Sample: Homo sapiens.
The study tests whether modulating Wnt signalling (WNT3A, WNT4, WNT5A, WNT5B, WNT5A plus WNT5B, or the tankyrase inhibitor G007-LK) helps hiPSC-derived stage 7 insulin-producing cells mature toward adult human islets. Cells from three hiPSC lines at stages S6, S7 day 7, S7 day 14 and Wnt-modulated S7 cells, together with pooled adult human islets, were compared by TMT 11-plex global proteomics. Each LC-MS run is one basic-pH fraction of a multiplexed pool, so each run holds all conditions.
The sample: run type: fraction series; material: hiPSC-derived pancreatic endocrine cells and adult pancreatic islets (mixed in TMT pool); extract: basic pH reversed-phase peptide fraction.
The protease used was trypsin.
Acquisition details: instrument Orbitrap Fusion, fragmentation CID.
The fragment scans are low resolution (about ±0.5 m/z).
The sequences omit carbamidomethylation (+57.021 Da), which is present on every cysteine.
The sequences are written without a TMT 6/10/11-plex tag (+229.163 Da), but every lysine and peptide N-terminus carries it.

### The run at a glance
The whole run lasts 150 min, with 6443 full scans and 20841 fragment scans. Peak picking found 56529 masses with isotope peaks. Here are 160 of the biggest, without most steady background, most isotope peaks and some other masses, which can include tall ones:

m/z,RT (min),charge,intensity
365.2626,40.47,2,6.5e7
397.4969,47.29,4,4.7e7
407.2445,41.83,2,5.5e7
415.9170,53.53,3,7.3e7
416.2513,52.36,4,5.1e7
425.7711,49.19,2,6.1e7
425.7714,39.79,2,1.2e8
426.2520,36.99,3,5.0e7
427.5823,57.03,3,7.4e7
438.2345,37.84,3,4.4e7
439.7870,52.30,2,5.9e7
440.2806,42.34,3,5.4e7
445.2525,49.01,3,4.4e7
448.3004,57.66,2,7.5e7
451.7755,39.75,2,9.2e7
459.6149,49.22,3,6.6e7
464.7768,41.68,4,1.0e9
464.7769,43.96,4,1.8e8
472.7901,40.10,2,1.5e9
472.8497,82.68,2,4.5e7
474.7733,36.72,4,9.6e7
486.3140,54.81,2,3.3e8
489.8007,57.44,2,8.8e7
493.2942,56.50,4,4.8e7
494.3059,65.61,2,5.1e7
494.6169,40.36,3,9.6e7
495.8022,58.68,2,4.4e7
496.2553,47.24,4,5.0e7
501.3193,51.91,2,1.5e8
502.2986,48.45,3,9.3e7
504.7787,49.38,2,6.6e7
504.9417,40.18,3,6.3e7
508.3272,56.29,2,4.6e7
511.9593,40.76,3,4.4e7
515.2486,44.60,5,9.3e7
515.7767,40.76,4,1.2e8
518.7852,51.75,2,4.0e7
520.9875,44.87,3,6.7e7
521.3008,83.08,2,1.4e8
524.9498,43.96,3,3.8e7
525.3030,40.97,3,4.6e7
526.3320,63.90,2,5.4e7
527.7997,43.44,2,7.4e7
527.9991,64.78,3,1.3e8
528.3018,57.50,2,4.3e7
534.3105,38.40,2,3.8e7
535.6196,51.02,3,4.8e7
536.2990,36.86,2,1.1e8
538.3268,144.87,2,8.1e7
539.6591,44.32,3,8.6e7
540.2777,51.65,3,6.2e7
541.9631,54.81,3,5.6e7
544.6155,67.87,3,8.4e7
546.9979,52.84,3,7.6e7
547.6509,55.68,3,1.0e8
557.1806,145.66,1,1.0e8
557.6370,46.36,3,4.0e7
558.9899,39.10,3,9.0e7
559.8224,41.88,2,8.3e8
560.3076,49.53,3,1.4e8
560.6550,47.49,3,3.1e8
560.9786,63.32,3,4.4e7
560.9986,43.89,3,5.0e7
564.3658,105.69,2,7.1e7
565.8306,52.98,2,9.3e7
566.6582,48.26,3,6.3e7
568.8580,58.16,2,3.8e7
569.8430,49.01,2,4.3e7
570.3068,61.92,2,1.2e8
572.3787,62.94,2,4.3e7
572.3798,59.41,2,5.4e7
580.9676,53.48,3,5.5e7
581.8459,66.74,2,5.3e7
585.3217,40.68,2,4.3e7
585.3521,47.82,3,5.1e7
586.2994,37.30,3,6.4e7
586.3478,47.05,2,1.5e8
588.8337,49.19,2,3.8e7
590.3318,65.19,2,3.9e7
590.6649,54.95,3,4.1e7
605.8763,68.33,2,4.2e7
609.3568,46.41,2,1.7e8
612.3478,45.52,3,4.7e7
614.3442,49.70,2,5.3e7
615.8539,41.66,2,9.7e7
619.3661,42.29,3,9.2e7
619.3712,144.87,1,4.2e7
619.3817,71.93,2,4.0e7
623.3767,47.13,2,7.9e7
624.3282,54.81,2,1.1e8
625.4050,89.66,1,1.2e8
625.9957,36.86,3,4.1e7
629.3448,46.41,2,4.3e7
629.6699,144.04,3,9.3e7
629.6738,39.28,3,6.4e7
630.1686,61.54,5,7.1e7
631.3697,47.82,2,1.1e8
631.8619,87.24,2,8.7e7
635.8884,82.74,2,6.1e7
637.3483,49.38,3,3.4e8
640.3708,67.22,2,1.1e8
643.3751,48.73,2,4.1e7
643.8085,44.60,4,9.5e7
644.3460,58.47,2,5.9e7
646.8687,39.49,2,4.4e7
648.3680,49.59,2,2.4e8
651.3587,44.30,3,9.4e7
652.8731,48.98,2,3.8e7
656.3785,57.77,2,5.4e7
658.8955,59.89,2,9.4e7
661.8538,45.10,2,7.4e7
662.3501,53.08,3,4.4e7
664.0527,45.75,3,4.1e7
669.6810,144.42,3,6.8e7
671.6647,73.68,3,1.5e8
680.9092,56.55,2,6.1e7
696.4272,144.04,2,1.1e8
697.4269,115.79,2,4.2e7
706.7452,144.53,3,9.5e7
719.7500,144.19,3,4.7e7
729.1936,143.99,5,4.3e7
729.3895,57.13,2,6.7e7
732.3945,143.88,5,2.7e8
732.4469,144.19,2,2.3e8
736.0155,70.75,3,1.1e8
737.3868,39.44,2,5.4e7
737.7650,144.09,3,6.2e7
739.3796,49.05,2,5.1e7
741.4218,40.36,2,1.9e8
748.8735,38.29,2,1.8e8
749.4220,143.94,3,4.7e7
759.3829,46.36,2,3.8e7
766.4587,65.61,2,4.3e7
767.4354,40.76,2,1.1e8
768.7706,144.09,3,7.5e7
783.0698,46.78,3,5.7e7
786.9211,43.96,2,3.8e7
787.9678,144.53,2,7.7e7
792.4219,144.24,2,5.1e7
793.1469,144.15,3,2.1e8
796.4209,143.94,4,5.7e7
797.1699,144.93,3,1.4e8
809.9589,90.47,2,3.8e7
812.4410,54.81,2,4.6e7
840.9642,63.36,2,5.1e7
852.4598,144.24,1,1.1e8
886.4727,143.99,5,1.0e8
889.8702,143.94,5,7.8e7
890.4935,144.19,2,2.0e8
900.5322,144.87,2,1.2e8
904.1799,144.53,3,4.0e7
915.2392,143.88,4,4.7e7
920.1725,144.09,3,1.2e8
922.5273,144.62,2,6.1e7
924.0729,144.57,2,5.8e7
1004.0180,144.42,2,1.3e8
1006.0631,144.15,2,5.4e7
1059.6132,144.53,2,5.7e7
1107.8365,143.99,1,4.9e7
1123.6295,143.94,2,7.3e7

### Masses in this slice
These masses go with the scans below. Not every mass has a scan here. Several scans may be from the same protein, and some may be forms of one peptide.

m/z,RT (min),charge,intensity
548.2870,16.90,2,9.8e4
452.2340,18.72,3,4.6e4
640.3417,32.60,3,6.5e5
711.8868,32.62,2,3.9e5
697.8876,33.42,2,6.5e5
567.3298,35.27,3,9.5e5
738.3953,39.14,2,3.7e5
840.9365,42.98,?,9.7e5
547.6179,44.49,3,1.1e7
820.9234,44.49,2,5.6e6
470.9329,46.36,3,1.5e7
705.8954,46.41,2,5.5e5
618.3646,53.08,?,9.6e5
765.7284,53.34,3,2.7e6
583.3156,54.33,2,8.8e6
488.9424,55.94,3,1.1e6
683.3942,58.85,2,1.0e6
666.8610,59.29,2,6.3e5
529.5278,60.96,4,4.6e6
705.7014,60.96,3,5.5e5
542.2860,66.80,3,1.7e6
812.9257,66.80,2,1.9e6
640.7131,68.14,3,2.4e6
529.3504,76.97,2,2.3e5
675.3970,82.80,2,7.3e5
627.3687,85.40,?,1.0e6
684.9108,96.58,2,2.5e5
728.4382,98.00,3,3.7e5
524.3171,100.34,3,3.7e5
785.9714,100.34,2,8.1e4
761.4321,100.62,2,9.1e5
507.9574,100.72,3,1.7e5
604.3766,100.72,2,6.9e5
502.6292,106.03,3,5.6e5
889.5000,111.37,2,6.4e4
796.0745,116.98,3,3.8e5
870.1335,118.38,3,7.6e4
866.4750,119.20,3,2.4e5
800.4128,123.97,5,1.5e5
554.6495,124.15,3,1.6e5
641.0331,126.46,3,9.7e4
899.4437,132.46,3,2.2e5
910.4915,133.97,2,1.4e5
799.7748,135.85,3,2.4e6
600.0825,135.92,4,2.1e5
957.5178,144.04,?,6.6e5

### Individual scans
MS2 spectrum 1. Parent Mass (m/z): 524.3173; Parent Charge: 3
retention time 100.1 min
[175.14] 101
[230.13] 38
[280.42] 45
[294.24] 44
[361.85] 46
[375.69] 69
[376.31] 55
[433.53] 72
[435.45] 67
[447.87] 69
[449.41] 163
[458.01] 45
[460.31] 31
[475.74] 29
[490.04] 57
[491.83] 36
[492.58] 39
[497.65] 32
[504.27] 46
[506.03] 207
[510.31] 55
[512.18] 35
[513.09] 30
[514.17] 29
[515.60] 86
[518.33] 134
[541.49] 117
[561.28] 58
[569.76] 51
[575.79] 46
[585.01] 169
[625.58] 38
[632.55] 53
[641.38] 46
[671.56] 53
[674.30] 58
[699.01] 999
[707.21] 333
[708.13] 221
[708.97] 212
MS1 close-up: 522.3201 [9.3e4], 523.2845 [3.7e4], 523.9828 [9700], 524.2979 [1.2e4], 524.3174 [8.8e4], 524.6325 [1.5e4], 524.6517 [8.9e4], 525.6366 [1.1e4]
Top hit: KYFLASLDR
ID confidence: confident
Peak annotations: 175.14 is y1, 449.41 is b3++, 506.03 is b4++, 518.33 is prec-H2O+++, 541.49 is b5++, 561.28 is y5, 585.01 is b6++, 641.38 is b7++, 674.30 is y6, 699.01 is b8++

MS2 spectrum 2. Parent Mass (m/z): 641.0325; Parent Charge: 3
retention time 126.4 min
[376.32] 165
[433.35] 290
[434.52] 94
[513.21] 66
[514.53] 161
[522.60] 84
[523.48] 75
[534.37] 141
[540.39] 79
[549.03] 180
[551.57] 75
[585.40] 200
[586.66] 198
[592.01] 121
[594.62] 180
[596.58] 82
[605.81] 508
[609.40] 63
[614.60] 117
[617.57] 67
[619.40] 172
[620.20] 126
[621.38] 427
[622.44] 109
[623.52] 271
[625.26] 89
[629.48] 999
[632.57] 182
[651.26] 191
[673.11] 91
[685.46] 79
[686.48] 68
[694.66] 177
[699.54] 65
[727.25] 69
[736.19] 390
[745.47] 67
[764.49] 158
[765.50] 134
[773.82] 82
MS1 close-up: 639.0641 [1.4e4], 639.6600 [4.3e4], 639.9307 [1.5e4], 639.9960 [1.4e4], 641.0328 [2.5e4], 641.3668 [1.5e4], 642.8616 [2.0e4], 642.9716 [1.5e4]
Top hit: GIITEINGCISTGK
ID confidence: fairly confident
Peak annotations: 376.32 is y1, 433.35 is y2, 434.52 is y2 isotope, 514.53 is b8++, 534.37 is y3, 594.62 is b9++, 621.38 is y4, 622.44 is y4 isotope, 685.46 is b11-H2O++, 694.66 is b11++, 736.19 is b12-H2O++

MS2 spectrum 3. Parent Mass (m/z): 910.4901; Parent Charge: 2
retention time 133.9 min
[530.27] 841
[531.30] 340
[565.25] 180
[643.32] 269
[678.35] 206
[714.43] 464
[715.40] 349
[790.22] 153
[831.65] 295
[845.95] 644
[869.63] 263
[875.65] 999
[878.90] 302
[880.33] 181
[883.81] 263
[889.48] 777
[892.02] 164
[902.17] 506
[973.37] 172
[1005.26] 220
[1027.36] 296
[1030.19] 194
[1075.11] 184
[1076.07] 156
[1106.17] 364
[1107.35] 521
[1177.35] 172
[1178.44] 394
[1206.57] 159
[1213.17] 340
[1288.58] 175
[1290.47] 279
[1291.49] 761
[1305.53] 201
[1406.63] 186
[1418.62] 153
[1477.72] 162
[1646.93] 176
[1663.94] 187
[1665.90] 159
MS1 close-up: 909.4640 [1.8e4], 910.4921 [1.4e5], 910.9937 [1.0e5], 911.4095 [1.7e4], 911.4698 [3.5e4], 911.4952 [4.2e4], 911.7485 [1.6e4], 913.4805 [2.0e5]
Top hit: NADIFNSDVVIVER
ID confidence: fairly confident
Peak annotations: 530.27 is b3, 531.30 is b3 isotope, 643.32 is b4, 714.43 is y6, 790.22 is b5, 902.17 is prec-NH3++, 973.37 is b7-H2O, 1030.19 is y9, 1106.17 is b8, 1177.35 is y10, 1290.47 is y11

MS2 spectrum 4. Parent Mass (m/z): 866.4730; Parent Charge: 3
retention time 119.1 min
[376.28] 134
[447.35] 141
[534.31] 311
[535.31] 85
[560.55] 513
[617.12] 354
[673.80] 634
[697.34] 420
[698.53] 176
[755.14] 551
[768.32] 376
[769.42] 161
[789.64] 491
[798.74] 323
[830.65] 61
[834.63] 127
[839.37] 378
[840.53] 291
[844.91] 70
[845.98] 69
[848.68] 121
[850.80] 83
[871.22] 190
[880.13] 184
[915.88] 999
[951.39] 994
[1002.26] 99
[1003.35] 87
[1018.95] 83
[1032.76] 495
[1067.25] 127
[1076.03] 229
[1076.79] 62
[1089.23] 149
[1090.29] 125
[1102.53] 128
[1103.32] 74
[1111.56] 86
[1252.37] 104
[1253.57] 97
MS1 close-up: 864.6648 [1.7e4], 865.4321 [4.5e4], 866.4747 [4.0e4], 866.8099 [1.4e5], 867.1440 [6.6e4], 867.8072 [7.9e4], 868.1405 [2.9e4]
Top hit: KDSSQDLLYSYAAYSAK
ID confidence: confident
Peak annotations: 376.28 is y1, 447.35 is y2, 534.31 is y3, 535.31 is y3 isotope, 560.55 is b6++, 617.12 is b7++, 673.80 is b8++, 697.34 is y4, 698.53 is y4 isotope, 755.14 is b9++, 768.32 is y5, 769.42 is y5 isotope, 789.64 is b3 or b10-H2O++, 798.74 is b10++, 839.37 is y6, 871.22 is b11-H2O++, 880.13 is b11++, 915.88 is b12++, 951.39 is b13++, 1002.26 is y7, 1032.76 is b14++, 1067.25 is b15-H2O++, 1076.03 is b15++, 1102.53 is b6-NH3 or b16-H2O++, 1111.56 is b16++, 1252.37 is y9

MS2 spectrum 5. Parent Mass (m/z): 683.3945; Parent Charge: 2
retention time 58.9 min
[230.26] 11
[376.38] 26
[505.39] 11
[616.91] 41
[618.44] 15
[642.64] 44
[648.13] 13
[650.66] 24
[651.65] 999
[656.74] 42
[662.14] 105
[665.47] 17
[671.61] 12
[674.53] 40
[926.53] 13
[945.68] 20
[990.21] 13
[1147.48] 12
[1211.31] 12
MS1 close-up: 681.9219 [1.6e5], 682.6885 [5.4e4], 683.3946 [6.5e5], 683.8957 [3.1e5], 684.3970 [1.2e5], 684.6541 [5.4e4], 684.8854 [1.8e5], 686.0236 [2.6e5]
Top hit: SM[Oxidation]GNLLEK
ID confidence: fairly confident
Peak annotations: 376.38 is y1, 505.39 is y2, 674.53 is prec-H2O++

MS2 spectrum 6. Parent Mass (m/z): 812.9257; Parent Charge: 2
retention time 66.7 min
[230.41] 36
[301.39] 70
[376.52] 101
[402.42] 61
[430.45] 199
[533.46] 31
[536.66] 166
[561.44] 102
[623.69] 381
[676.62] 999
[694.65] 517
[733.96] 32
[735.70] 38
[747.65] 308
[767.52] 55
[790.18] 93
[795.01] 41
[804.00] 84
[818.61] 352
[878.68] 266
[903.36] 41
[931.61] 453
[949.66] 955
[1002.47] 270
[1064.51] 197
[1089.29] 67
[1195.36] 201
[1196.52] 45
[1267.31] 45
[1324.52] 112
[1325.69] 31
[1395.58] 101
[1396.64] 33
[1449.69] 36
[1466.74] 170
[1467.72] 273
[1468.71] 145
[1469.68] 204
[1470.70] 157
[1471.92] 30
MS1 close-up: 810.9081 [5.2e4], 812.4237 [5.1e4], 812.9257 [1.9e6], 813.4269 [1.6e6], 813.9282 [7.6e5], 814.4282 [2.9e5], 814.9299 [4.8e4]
Top hit: AEMDAAIASCK
ID confidence: confident
Peak annotations: 301.39 is b1, 376.52 is y1, 402.42 is a2, 430.45 is b2, 533.46 is a3, 536.66 is y2, 561.44 is b3, 623.69 is y3, 676.62 is b4, 694.65 is y4, 747.65 is b5, 804.00 is prec-H2O++, 818.61 is b6, 878.68 is y6, 931.61 is b7, 949.66 is y7, 1002.47 is b8, 1064.51 is y8

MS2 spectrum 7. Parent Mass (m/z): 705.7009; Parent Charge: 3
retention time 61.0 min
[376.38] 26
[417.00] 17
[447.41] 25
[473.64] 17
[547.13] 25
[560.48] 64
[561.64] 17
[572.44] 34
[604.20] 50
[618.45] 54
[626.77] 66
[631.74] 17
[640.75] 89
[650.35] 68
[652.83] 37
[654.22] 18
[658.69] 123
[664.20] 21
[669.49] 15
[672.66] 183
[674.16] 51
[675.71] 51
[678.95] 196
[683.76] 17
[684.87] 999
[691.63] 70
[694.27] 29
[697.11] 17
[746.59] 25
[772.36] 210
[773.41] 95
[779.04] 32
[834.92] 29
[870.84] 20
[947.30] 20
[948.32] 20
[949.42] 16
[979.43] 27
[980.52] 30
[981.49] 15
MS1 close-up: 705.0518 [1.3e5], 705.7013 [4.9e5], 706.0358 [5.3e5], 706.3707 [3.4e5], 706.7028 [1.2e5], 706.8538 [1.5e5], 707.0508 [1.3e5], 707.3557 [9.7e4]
Top hit: FASHCLM[Oxidation]NHPDLAK
ID confidence: confident
Peak annotations: 376.38 is y1, 447.41 is y2, 547.13 is b7++, 560.48 is y3, 561.64 is y3 isotope, 672.66 is b9++, 675.71 is y4, 772.36 is y5, 773.41 is y5 isotope

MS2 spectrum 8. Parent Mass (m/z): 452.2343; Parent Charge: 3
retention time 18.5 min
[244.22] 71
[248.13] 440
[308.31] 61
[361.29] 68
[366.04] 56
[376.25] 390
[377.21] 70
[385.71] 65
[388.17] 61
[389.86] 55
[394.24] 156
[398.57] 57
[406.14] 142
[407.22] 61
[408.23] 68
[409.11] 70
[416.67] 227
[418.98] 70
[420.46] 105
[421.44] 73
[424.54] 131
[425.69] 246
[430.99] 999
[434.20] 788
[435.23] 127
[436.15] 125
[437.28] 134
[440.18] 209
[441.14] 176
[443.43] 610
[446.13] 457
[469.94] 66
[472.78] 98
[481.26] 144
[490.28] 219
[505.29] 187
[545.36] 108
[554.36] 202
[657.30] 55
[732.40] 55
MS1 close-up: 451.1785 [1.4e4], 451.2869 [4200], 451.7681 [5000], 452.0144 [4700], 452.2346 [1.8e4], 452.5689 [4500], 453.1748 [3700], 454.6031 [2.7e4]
Top hit: EM[Oxidation]TNEEK
ID confidence: fairly confident
Peak annotations: 361.29 is b4++, 376.25 is y1, 377.21 is y1 isotope, 425.69 is b5++ or y5++, 446.13 is prec-H2O+++, 481.26 is b6-H2O++, 505.29 is y2

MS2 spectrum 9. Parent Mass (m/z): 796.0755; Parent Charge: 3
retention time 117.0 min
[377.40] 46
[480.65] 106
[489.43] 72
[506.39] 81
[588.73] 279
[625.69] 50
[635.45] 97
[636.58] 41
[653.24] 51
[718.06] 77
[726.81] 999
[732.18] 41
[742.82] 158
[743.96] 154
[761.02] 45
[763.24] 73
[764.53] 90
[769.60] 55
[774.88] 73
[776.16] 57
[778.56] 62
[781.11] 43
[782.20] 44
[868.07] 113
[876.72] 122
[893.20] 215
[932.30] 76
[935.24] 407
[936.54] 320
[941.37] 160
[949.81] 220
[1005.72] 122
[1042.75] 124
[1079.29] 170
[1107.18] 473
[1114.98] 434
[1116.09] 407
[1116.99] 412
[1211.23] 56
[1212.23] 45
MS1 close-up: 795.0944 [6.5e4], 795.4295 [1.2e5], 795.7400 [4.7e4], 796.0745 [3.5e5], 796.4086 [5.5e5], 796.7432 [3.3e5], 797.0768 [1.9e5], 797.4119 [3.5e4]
Top hit: FEEQGDFESEKLWQR
ID confidence: confident
Peak annotations: 377.40 is b1, 480.65 is y5++, 489.43 is y3, 506.39 is b2, 588.73 is y7++, 635.45 is b3, 636.58 is b3 isotope, 653.24 is y8++, 726.81 is y9++, 763.24 is b4, 774.88 is y10-H2O++, 876.72 is y12++, 893.20 is b11++, 935.24 is b6, 949.81 is b12++, 1005.72 is y14++, 1042.75 is b13++

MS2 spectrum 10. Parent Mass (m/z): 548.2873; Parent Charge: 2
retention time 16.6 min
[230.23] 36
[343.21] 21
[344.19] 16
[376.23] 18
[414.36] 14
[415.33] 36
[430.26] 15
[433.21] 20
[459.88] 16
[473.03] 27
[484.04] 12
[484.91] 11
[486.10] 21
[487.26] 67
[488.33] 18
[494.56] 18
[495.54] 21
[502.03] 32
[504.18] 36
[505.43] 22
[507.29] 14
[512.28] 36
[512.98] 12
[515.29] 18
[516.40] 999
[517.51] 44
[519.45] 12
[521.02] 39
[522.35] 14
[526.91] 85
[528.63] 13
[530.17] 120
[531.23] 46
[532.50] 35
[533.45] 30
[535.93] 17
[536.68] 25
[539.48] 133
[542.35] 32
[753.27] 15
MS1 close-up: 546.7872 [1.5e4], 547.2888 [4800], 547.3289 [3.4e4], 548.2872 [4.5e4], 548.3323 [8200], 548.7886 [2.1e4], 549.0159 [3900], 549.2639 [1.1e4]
Top hit: LSDGTM[Oxidation]AR
ID confidence: fairly confident
Peak annotations: 343.21 is b1, 539.48 is prec-H2O++

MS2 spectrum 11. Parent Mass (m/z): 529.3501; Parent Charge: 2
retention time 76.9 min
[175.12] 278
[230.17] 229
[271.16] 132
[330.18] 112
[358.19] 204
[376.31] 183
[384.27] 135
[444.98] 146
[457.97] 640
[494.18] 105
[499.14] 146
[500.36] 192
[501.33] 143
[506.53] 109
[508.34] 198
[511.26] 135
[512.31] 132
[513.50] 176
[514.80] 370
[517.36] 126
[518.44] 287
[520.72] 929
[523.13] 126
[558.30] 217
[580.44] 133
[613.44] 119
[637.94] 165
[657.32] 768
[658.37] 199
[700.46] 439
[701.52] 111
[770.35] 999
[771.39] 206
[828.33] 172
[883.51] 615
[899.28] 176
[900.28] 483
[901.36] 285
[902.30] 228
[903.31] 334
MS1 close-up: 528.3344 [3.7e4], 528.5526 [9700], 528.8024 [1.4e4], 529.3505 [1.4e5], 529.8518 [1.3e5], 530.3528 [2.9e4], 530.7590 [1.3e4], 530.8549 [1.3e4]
Top hit: QSLVLLR
ID confidence: confident
Peak annotations: 175.12 is y1, 271.16 is y2-NH3, 330.18 is a1, 358.19 is b1, 384.27 is y3-NH3, 500.36 is y4, 520.72 is prec-H2O++, 558.30 is b3, 613.44 is y5, 657.32 is b4, 658.37 is b4 isotope, 700.46 is y6, 701.52 is y6 isotope, 770.35 is b5, 771.39 is b5 isotope, 883.51 is b6

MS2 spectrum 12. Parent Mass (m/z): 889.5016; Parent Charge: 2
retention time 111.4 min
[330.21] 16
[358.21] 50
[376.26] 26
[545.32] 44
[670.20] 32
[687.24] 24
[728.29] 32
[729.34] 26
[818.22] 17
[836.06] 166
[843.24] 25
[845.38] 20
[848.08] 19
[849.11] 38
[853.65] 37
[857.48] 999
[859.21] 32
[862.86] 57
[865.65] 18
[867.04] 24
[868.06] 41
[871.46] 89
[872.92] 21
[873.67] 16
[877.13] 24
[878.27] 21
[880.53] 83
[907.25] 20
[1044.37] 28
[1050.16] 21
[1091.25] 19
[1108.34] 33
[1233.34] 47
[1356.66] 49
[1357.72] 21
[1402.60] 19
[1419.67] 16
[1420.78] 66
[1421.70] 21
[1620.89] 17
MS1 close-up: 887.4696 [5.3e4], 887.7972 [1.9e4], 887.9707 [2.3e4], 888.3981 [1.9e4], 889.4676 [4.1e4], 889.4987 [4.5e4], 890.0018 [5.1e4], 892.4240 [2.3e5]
Top hit: QPTNPFLEM[Oxidation]VK
ID confidence: fairly confident
Peak annotations: 330.21 is a1, 376.26 is y1, 880.53 is prec-H2O++, 1420.78 is y10, 1421.70 is y10 isotope

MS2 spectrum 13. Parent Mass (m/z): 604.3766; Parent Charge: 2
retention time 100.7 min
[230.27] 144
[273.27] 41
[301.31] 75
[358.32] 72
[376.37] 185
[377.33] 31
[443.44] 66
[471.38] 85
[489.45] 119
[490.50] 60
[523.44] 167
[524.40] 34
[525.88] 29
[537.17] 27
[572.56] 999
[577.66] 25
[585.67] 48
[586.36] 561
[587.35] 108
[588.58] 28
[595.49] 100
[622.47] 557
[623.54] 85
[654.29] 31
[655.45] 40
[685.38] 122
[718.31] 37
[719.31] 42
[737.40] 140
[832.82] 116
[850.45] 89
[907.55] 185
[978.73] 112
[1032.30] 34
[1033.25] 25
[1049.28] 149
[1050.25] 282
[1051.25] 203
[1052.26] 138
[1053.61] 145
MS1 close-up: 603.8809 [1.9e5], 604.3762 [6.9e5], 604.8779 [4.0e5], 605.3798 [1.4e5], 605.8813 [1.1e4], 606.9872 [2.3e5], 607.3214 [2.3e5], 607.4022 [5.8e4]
Top hit: AGLDVFK
ID confidence: confident
Peak annotations: 273.27 is a1, 301.31 is b1, 376.37 is y1, 377.33 is y1 isotope, 443.44 is a3, 471.38 is b3, 523.44 is y2, 524.40 is y2 isotope, 586.36 is b4, 587.35 is b4 isotope, 595.49 is prec-H2O++, 622.47 is y3, 623.54 is y3 isotope, 685.38 is b5, 737.40 is y4, 850.45 is y5, 907.55 is y6

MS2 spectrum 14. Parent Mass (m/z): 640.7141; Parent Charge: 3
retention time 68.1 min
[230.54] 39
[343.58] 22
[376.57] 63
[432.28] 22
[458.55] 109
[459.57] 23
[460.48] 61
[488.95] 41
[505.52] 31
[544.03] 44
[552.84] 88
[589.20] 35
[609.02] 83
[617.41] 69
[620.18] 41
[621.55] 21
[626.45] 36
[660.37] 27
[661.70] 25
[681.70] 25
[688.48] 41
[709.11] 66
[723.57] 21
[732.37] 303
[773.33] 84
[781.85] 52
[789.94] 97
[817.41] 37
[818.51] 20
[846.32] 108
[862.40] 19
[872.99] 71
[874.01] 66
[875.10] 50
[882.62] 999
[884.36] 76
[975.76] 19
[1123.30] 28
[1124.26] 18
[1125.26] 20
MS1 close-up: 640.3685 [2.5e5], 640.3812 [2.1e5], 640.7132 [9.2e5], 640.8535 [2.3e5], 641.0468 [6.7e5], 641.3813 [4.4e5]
Top hit: LDTEEQLKEK
ID confidence: confident
Peak annotations: 343.58 is b1, 376.57 is y1, 458.55 is b2, 459.57 is b2 isotope, 505.52 is y2, 552.84 is y5++, 681.70 is y7++, 688.48 is b4, 732.37 is y8++, 773.33 is b9++, 789.94 is y9++, 817.41 is b5, 818.51 is b5 isotope, 975.76 is y4

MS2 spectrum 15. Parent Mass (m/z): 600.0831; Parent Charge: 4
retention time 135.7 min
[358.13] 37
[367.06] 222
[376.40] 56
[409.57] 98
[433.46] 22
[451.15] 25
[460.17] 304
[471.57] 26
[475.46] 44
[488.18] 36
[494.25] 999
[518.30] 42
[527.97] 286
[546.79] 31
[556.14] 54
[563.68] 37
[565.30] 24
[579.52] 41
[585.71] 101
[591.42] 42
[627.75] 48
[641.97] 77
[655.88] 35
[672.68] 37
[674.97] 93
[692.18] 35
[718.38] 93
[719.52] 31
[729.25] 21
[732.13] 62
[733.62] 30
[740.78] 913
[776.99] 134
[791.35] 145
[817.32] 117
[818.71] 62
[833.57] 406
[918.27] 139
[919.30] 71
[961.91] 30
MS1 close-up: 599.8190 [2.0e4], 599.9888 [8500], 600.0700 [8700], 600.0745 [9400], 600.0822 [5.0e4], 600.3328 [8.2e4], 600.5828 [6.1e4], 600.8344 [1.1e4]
Top hit: LPYDVTPEQALAHEEVK
ID confidence: confident
Peak annotations: 367.06 is y4++, 376.40 is y1, 475.46 is y2, 494.25 is y11+++, 527.97 is y7++ or y12+++, 718.38 is b4, 719.52 is b4 isotope, 740.78 is y11++, 791.35 is y12++, 817.32 is b5, 918.27 is b6, 919.30 is b6 isotope, 961.91 is b15++

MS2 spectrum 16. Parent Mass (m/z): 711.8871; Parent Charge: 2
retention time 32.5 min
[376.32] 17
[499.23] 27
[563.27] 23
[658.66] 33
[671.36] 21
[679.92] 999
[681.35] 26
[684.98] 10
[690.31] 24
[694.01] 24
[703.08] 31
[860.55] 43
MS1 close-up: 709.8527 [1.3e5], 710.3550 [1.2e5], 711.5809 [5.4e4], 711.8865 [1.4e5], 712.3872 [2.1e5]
Top hit: M[Oxidation]ADQNLEK
ID confidence: fairly confident
Peak annotations: 376.32 is y1, 563.27 is b3, 703.08 is prec-H2O++, 860.55 is y5

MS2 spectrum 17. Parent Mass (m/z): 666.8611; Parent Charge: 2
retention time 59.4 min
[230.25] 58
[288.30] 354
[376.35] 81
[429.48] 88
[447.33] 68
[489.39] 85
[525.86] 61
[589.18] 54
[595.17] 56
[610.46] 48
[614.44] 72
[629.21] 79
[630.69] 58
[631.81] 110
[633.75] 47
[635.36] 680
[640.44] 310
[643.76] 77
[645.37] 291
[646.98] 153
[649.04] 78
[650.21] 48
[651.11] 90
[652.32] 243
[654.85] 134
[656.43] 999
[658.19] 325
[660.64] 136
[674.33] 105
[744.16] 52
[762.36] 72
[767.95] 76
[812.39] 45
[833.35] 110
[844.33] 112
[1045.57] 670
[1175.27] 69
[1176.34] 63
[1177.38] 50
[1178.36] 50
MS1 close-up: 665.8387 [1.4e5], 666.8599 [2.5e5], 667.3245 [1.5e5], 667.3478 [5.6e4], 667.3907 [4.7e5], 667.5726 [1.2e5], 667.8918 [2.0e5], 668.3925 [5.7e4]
Top hit: CGVTSVPDIR
ID confidence: fairly confident
Peak annotations: 288.30 is y2, 447.33 is b2, 629.21 is b4-H2O, 658.19 is prec-H2O++, 833.35 is b6, 1045.57 is b8

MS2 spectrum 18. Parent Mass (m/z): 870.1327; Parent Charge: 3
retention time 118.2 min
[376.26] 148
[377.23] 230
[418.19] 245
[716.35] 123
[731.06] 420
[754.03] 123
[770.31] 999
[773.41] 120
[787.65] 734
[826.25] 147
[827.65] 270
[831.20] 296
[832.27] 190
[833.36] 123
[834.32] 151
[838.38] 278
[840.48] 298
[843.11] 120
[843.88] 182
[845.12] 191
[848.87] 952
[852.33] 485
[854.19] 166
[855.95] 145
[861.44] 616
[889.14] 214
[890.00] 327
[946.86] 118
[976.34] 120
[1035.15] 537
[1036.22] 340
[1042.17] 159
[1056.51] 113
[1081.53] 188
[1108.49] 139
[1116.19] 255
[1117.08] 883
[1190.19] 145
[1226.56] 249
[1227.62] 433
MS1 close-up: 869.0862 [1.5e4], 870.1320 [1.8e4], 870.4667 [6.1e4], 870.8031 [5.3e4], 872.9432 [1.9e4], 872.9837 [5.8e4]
Top hit: FPIEDASNKLPCNCGAK
ID confidence: confident
Peak annotations: 376.26 is y1, 377.23 is b1, 716.35 is b4, 731.06 is b9++, 787.65 is b10++, 831.20 is b5, 832.27 is b5 isotope, 854.19 is y11++, 889.14 is y12++, 946.86 is y13++, 1035.15 is y7, 1036.22 is y7 isotope, 1081.53 is b15++, 1117.08 is b16++

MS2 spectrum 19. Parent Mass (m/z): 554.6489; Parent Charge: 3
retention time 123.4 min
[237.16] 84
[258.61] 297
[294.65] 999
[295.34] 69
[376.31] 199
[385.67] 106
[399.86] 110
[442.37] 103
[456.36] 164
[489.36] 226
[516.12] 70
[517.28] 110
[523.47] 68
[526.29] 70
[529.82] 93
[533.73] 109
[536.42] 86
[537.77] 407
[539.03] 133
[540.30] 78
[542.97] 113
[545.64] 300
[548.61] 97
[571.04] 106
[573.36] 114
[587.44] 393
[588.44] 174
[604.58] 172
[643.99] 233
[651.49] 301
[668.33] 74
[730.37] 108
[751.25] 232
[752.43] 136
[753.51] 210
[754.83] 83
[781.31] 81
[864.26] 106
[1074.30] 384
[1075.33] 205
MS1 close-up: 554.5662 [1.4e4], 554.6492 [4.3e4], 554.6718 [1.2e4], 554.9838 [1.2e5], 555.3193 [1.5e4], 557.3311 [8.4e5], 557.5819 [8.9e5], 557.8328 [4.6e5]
Top hit: SRDPIIFSVGWR
ID confidence: confident
Peak annotations: 237.16 is b2++, 294.65 is b3++, 376.31 is y6++, 399.86 is b5++, 456.36 is b6++ or b2-NH3, 489.36 is y8++, 517.28 is y4, 529.82 is b7++, 537.77 is y9++, 548.61 is prec-H2O+++, 573.36 is b8++, 651.49 is b10++, 668.33 is b4-NH3, 751.25 is y6, 752.43 is y6 isotope

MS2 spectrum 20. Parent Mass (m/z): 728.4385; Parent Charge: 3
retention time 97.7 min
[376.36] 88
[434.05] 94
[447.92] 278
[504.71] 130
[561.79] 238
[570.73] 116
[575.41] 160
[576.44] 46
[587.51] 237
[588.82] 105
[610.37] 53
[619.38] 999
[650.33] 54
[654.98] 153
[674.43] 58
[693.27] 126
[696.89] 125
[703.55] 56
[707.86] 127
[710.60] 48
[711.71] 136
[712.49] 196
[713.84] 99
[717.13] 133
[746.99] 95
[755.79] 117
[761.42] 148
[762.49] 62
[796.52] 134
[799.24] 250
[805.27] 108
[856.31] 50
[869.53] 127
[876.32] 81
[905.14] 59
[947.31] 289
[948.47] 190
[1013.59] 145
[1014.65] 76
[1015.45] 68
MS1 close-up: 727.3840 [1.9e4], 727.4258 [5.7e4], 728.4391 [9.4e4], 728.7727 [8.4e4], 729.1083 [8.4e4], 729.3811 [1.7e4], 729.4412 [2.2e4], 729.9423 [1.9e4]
Top hit: AATNSYSQALKLTK
ID confidence: fairly confident
Peak annotations: 376.36 is y1, 587.51 is b4, 674.43 is b5, 755.79 is y9++, 799.24 is y10++, 856.31 is y11++

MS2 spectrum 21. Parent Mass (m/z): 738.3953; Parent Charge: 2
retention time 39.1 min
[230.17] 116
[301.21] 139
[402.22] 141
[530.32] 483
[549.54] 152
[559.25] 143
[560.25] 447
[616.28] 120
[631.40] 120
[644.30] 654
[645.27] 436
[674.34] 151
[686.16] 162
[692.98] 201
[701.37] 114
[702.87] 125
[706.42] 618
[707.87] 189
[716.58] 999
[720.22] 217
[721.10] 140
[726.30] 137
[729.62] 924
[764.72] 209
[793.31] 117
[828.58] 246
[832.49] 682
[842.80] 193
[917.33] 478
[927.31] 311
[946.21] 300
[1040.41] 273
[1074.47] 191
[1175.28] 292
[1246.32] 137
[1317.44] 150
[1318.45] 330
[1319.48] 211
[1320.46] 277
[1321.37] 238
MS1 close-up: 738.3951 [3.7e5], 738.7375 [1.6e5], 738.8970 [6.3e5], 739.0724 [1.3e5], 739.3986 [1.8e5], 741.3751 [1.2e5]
Top hit: ATQNPSVLTCR
ID confidence: confident
Peak annotations: 301.21 is b1, 402.22 is b2, 530.32 is b3, 616.28 is a4, 644.30 is b4, 729.62 is prec-H2O++, 828.58 is b6, 832.49 is y7, 927.31 is b7, 946.21 is y8, 1040.41 is b8, 1074.47 is y9, 1175.28 is y10

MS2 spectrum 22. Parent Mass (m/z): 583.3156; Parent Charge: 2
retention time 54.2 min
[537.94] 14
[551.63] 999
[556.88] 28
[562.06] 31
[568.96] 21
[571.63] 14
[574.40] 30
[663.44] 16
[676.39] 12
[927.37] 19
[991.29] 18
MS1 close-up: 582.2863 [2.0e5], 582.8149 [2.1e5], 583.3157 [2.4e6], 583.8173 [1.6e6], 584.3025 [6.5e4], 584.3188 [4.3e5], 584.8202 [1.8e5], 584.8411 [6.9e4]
Top hit: M[Oxidation]SVIWER
ID confidence: fairly confident
Peak annotations: 574.40 is prec-H2O++, 676.39 is b4

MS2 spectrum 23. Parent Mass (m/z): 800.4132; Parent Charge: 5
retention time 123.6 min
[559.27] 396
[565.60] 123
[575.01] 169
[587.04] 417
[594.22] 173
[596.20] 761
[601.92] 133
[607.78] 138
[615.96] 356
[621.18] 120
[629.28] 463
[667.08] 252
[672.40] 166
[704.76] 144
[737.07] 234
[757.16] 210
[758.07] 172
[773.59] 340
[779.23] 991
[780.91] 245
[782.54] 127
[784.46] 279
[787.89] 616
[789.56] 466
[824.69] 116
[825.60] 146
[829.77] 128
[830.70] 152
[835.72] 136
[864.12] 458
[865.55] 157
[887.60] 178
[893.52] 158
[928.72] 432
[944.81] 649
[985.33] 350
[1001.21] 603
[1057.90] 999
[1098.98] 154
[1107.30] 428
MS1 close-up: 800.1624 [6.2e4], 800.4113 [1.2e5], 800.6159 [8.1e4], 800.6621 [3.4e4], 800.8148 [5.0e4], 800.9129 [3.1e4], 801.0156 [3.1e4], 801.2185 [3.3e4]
Top hit: KGEREEM[Oxidation]QDAHVILNDITEECRPPSSLITR
ID confidence: fairly confident
Peak annotations: 773.59 is y7 or b3, 784.46 is y20+++, 789.56 is b9++, 887.60 is y15++, 893.52 is b11++, 944.81 is y16++, 1001.21 is y17++, 1057.90 is y18++, 1107.30 is y19++

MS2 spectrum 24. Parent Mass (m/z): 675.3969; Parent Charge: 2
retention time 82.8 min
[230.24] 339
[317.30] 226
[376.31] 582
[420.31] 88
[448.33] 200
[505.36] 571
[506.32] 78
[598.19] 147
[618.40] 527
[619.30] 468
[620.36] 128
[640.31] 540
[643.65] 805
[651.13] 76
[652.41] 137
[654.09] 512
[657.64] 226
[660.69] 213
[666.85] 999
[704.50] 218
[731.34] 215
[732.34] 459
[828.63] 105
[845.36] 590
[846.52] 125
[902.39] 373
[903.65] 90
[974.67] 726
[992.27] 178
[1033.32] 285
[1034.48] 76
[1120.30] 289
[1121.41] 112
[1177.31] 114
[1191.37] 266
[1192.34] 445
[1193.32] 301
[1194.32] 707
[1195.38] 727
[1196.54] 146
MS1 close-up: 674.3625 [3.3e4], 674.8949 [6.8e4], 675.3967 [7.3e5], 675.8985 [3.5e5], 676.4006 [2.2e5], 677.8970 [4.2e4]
Top hit: SMGNLLEK
ID confidence: confident
Peak annotations: 317.30 is b1, 376.31 is y1, 420.31 is a2, 448.33 is b2, 505.36 is y2 or b3, 618.40 is y3, 731.34 is y4, 732.34 is b5, 828.63 is y5-NH3 or b6-NH3, 845.36 is y5 or b6, 902.39 is y6, 974.67 is b7, 1033.32 is y7, 1034.48 is y7 isotope

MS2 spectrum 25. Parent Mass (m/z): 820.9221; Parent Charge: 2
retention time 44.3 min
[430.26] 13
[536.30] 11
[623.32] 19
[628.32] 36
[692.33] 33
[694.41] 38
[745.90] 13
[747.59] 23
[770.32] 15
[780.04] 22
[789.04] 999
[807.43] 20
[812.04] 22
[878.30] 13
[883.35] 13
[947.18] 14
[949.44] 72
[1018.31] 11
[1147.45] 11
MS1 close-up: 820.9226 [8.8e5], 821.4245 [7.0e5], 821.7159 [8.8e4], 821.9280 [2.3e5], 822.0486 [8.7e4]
Compared with scan 6, the neutral mass is about 15.99 Da heavier. Recurring here: scan 6's b2, y2, y3, y4 and y7. Shifted by that mass: scan 6's b4 to 692.33.
Top hit: AEM[Oxidation]DAAIASCK
ID confidence: confident
Peak annotations: 430.26 is b2, 536.30 is y2, 623.32 is y3, 692.33 is b4, 694.41 is y4, 807.43 is y5, 812.04 is prec-H2O++, 949.44 is y7

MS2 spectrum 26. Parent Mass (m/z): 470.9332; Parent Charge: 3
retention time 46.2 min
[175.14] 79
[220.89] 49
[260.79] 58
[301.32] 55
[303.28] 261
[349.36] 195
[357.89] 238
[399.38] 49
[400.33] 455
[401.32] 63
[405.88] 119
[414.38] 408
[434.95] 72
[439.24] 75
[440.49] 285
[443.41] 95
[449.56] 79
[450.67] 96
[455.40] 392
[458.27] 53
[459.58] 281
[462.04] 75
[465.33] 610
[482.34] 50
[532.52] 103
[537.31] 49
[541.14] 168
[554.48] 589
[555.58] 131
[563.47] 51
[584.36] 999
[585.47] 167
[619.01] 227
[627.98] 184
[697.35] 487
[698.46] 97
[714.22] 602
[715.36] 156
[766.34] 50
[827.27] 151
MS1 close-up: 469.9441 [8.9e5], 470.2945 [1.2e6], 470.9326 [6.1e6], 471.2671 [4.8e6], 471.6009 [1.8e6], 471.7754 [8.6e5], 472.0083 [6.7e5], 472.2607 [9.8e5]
Top hit: AVAILCNHQR
ID confidence: confident
Peak annotations: 175.14 is y1, 220.89 is y3++, 301.32 is b1, 303.28 is y2, 349.36 is b5++, 357.89 is y5++, 400.33 is b2, 401.32 is b2 isotope, 414.38 is y6++, 440.49 is y3, 443.41 is a3, 465.33 is prec-H2O+++, 537.31 is y4-NH3, 554.48 is y4, 555.58 is y4 isotope, 584.36 is b4, 585.47 is b4 isotope, 619.01 is b9++, 697.35 is b5, 698.46 is b5 isotope, 714.22 is y5, 715.36 is y5 isotope, 827.27 is y6

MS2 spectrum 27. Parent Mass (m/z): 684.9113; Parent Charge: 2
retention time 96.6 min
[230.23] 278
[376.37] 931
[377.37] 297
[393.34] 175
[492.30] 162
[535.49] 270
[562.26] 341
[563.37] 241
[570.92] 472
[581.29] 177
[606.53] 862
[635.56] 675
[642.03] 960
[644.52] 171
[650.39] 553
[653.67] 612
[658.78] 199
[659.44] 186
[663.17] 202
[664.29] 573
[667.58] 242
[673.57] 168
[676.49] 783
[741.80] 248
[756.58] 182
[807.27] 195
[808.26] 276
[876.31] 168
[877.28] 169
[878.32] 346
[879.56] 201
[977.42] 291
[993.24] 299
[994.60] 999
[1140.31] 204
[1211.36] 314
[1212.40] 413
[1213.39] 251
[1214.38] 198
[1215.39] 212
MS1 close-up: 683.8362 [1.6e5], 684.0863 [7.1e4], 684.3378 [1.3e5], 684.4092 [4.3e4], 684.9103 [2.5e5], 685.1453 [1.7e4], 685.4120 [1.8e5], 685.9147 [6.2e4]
Top hit: YTSLLADK
ID confidence: confident
Peak annotations: 376.37 is y1, 377.37 is y1 isotope, 393.34 is b1, 562.26 is y3, 581.29 is b3, 807.27 is b5, 878.32 is b6, 993.24 is b7

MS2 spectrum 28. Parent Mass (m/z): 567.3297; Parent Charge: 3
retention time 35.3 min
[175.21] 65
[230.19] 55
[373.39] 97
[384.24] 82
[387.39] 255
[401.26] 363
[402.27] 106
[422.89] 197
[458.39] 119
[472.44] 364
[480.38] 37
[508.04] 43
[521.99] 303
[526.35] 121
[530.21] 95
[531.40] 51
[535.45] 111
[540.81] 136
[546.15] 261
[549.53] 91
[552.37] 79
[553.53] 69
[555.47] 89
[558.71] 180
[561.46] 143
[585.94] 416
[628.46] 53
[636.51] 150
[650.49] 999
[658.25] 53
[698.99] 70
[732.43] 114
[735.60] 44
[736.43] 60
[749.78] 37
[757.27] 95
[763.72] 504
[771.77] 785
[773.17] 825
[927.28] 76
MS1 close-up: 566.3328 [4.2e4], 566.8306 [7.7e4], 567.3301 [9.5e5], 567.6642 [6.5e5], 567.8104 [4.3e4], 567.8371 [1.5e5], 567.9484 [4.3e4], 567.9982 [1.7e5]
Top hit: GKEAVVQEPER
ID confidence: confident
Peak annotations: 175.21 is y1, 384.24 is y3-NH3, 387.39 is b3++, 401.26 is y3, 402.27 is y3 isotope, 422.89 is b4++, 472.44 is b5++, 521.99 is b6++, 530.21 is y4, 561.46 is prec-H2O+++, 585.94 is b7++, 650.49 is b8++, 658.25 is y5, 757.27 is y6, 763.72 is b10++, 927.28 is y8

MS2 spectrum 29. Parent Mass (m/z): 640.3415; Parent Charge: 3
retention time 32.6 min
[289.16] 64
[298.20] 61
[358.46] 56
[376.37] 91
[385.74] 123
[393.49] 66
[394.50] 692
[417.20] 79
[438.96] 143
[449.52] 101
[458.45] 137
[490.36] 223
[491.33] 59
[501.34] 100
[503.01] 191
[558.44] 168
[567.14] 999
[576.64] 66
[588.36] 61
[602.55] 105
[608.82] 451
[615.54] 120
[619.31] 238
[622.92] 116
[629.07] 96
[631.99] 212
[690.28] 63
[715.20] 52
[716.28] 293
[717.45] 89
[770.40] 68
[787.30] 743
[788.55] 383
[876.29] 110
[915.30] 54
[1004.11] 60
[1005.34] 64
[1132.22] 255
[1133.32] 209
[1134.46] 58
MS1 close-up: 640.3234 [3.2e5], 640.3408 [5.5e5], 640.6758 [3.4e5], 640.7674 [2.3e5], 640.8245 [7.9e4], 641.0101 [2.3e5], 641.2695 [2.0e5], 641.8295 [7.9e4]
Top hit: VTASQCQQPAENK
ID confidence: confident
Peak annotations: 376.37 is y1, 394.50 is y5++, 438.96 is b6++, 458.45 is y6++, 490.36 is y2, 491.33 is y2 isotope, 501.34 is b3, 503.01 is b7++, 567.14 is b8++, 588.36 is b4, 602.55 is y8++, 615.54 is b9++, 619.31 is y3, 690.28 is y4, 715.20 is b11++, 716.28 is b5, 717.45 is b5 isotope, 770.40 is y5-NH3, 787.30 is y5, 876.29 is b6, 915.30 is y6

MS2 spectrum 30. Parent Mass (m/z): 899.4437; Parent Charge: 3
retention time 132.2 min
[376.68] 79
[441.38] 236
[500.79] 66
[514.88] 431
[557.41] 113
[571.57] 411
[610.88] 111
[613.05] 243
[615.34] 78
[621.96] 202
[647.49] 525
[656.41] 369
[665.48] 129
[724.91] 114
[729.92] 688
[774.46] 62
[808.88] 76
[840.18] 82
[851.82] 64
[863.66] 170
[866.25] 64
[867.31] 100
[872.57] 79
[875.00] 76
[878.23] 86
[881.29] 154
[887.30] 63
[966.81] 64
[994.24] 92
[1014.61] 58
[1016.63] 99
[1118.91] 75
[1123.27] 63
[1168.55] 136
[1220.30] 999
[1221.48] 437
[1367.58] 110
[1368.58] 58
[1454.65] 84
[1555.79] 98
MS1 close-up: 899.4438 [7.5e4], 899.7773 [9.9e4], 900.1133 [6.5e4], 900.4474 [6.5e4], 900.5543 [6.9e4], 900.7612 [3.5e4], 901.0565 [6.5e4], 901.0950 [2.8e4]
Top hit: EANAHEFITSFPEGYNTVVGER
ID confidence: confident
Peak annotations: 376.68 is b5++, 441.38 is b6++, 514.88 is b7++, 571.57 is b8++, 610.88 is y11++, 615.34 is b4, 621.96 is b9++, 656.41 is b10-H2O++, 665.48 is b10++, 729.92 is b11-H2O++, 774.46 is y7, 851.82 is b13++, 881.29 is b6, 994.24 is y9, 1118.91 is b18++, 1168.55 is b19++, 1220.30 is y11, 1221.48 is y11 isotope, 1367.58 is y12, 1368.58 is y12 isotope, 1454.65 is y13, 1555.79 is y14

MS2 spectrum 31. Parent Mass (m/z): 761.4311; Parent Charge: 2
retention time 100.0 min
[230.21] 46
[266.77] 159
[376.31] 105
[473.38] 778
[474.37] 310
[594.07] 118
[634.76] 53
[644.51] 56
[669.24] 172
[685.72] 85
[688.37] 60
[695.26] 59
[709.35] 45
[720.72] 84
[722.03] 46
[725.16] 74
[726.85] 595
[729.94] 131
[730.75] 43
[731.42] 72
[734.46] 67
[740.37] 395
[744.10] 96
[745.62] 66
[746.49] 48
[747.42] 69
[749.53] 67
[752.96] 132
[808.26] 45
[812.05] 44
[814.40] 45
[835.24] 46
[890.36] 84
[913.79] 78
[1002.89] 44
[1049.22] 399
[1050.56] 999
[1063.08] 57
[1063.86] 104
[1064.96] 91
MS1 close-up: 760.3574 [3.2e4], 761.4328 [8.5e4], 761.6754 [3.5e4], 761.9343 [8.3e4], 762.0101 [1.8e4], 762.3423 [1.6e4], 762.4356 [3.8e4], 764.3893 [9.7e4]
Top hit: LSEEFVDPK
ID confidence: fairly confident
Peak annotations: 376.31 is y1, 473.38 is y2, 474.37 is y2 isotope, 688.37 is b4

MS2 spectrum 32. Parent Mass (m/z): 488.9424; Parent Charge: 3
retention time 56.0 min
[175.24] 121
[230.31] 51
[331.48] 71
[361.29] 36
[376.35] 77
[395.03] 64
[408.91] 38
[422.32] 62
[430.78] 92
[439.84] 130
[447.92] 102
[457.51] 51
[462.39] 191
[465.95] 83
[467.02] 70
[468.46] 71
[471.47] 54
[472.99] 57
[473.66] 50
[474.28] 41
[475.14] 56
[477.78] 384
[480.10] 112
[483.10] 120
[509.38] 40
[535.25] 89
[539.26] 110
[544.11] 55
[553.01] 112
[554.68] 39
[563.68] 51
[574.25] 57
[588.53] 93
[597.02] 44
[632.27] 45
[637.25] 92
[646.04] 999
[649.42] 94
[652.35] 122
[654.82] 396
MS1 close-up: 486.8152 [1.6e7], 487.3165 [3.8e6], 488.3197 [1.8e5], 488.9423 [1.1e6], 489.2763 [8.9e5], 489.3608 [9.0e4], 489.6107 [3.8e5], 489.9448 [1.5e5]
Top hit: RIGLFNSSADR
ID confidence: confident
Peak annotations: 175.24 is y1, 361.29 is y3, 408.91 is b5++, 465.95 is b6++, 471.47 is a2, 483.10 is prec-H2O+++, 509.38 is b7++, 535.25 is y5, 553.01 is b8++, 588.53 is b9++, 646.04 is b10++, 649.42 is y6

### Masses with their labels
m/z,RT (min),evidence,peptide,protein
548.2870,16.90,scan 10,LSDGTM[Oxidation]AR,DNMT1
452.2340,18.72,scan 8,EM[Oxidation]TNEEK,TOP1
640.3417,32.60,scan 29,VTASQCQQPAENK,CAP1
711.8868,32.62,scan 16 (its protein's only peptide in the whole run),M[Oxidation]ADQNLEK,USE1 (rests on one peptide)
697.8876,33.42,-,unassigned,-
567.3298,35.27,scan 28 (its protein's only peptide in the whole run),GKEAVVQEPER,DDX27 (rests on one peptide)
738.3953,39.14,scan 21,ATQNPSVLTCR,MSL2
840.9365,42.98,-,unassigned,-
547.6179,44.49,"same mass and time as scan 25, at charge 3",AEM[Oxidation]DAAIASCK,ALDH6A1
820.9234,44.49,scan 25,AEM[Oxidation]DAAIASCK,ALDH6A1
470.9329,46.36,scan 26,AVAILCNHQR,TOP1
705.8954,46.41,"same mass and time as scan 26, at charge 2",AVAILCNHQR,TOP1
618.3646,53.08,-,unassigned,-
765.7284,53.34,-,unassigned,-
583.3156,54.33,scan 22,M[Oxidation]SVIWER,DPYSL5
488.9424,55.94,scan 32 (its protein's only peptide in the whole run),RIGLFNSSADR,GYS1 (rests on one peptide)
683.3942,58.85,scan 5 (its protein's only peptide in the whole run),SM[Oxidation]GNLLEK,PKP2 (rests on one peptide)
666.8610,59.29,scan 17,CGVTSVPDIR,ILKAP
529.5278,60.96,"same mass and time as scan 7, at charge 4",FASHCLM[Oxidation]NHPDLAK,PDS5A (or a close relative)
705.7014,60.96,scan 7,FASHCLM[Oxidation]NHPDLAK,PDS5A (or a close relative)
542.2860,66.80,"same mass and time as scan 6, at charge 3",AEMDAAIASCK,ALDH6A1
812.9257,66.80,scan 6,AEMDAAIASCK,ALDH6A1
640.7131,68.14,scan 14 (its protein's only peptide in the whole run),LDTEEQLKEK,PNPT1 (rests on one peptide)
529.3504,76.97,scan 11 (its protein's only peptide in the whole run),QSLVLLR,FAM234B (rests on one peptide)
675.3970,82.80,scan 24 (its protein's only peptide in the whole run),SMGNLLEK,PKP2 (rests on one peptide)
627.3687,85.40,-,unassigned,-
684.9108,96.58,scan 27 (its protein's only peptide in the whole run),YTSLLADK,NLGN3 (rests on one peptide)
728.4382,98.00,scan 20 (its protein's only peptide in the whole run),AATNSYSQALKLTK,UNC45B (rests on one peptide)
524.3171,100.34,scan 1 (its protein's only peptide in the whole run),KYFLASLDR,CTR9 (rests on one peptide)
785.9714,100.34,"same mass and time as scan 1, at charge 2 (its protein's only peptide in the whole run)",KYFLASLDR,CTR9 (rests on one peptide)
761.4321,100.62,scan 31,LSEEFVDPK,VANGL2
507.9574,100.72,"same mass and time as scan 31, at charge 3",LSEEFVDPK,VANGL2
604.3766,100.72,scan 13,AGLDVFK,NAALADL2
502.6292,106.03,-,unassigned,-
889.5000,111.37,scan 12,QPTNPFLEM[Oxidation]VK,PDS5A
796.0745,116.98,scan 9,FEEQGDFESEKLWQR,OSBPL8
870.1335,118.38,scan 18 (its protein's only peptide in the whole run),FPIEDASNKLPCNCGAK,KMT2A (or a close relative) (rests on one peptide)
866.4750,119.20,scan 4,KDSSQDLLYSYAAYSAK,NAALADL2
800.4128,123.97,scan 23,KGEREEM[Oxidation]QDAHVILNDITEECRPPSSLITR,ILKAP
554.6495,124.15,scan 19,SRDPIIFSVGWR,BMS1
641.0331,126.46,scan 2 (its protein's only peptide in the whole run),GIITEINGCISTGK,RIOK1 (rests on one peptide)
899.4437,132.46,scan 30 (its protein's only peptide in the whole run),EANAHEFITSFPEGYNTVVGER,ABCB8 (rests on one peptide)
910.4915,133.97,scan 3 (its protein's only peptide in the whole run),NADIFNSDVVIVER,CHAF1A (rests on one peptide)
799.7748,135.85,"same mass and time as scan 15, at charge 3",LPYDVTPEQALAHEEVK,IQGAP1
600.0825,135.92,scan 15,LPYDVTPEQALAHEEVK,IQGAP1
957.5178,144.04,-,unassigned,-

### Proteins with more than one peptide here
- Scans 4 and 13: 2 peptides of Inactive N-acetylated-alpha-linked acidic dipeptidase-like protein 2 (NAALADL2, Q58DX5). These scans cover residues 253-269 and 782-788 of its 795 residues.
- Scans 7 and 12: 2 peptides of Sister chromatid cohesion protein PDS5 homolog A (PDS5A, Q29RF7). These scans cover residues 346-359 and 602-612 of its 1337 residues. 1 of the peptides could also come from a close relative.
- Scans 8 and 26: 2 peptides of DNA topoisomerase 1 (TOP1, P11387). These scans cover residues 285-291 and 625-634 of its 765 residues.
- Scans 17 and 23: 2 peptides of Integrin-linked kinase-associated serine/threonine phosphatase 2C (ILKAP, Q9H0C8). These scans cover residues 115-144 and 301-310 of its 392 residues.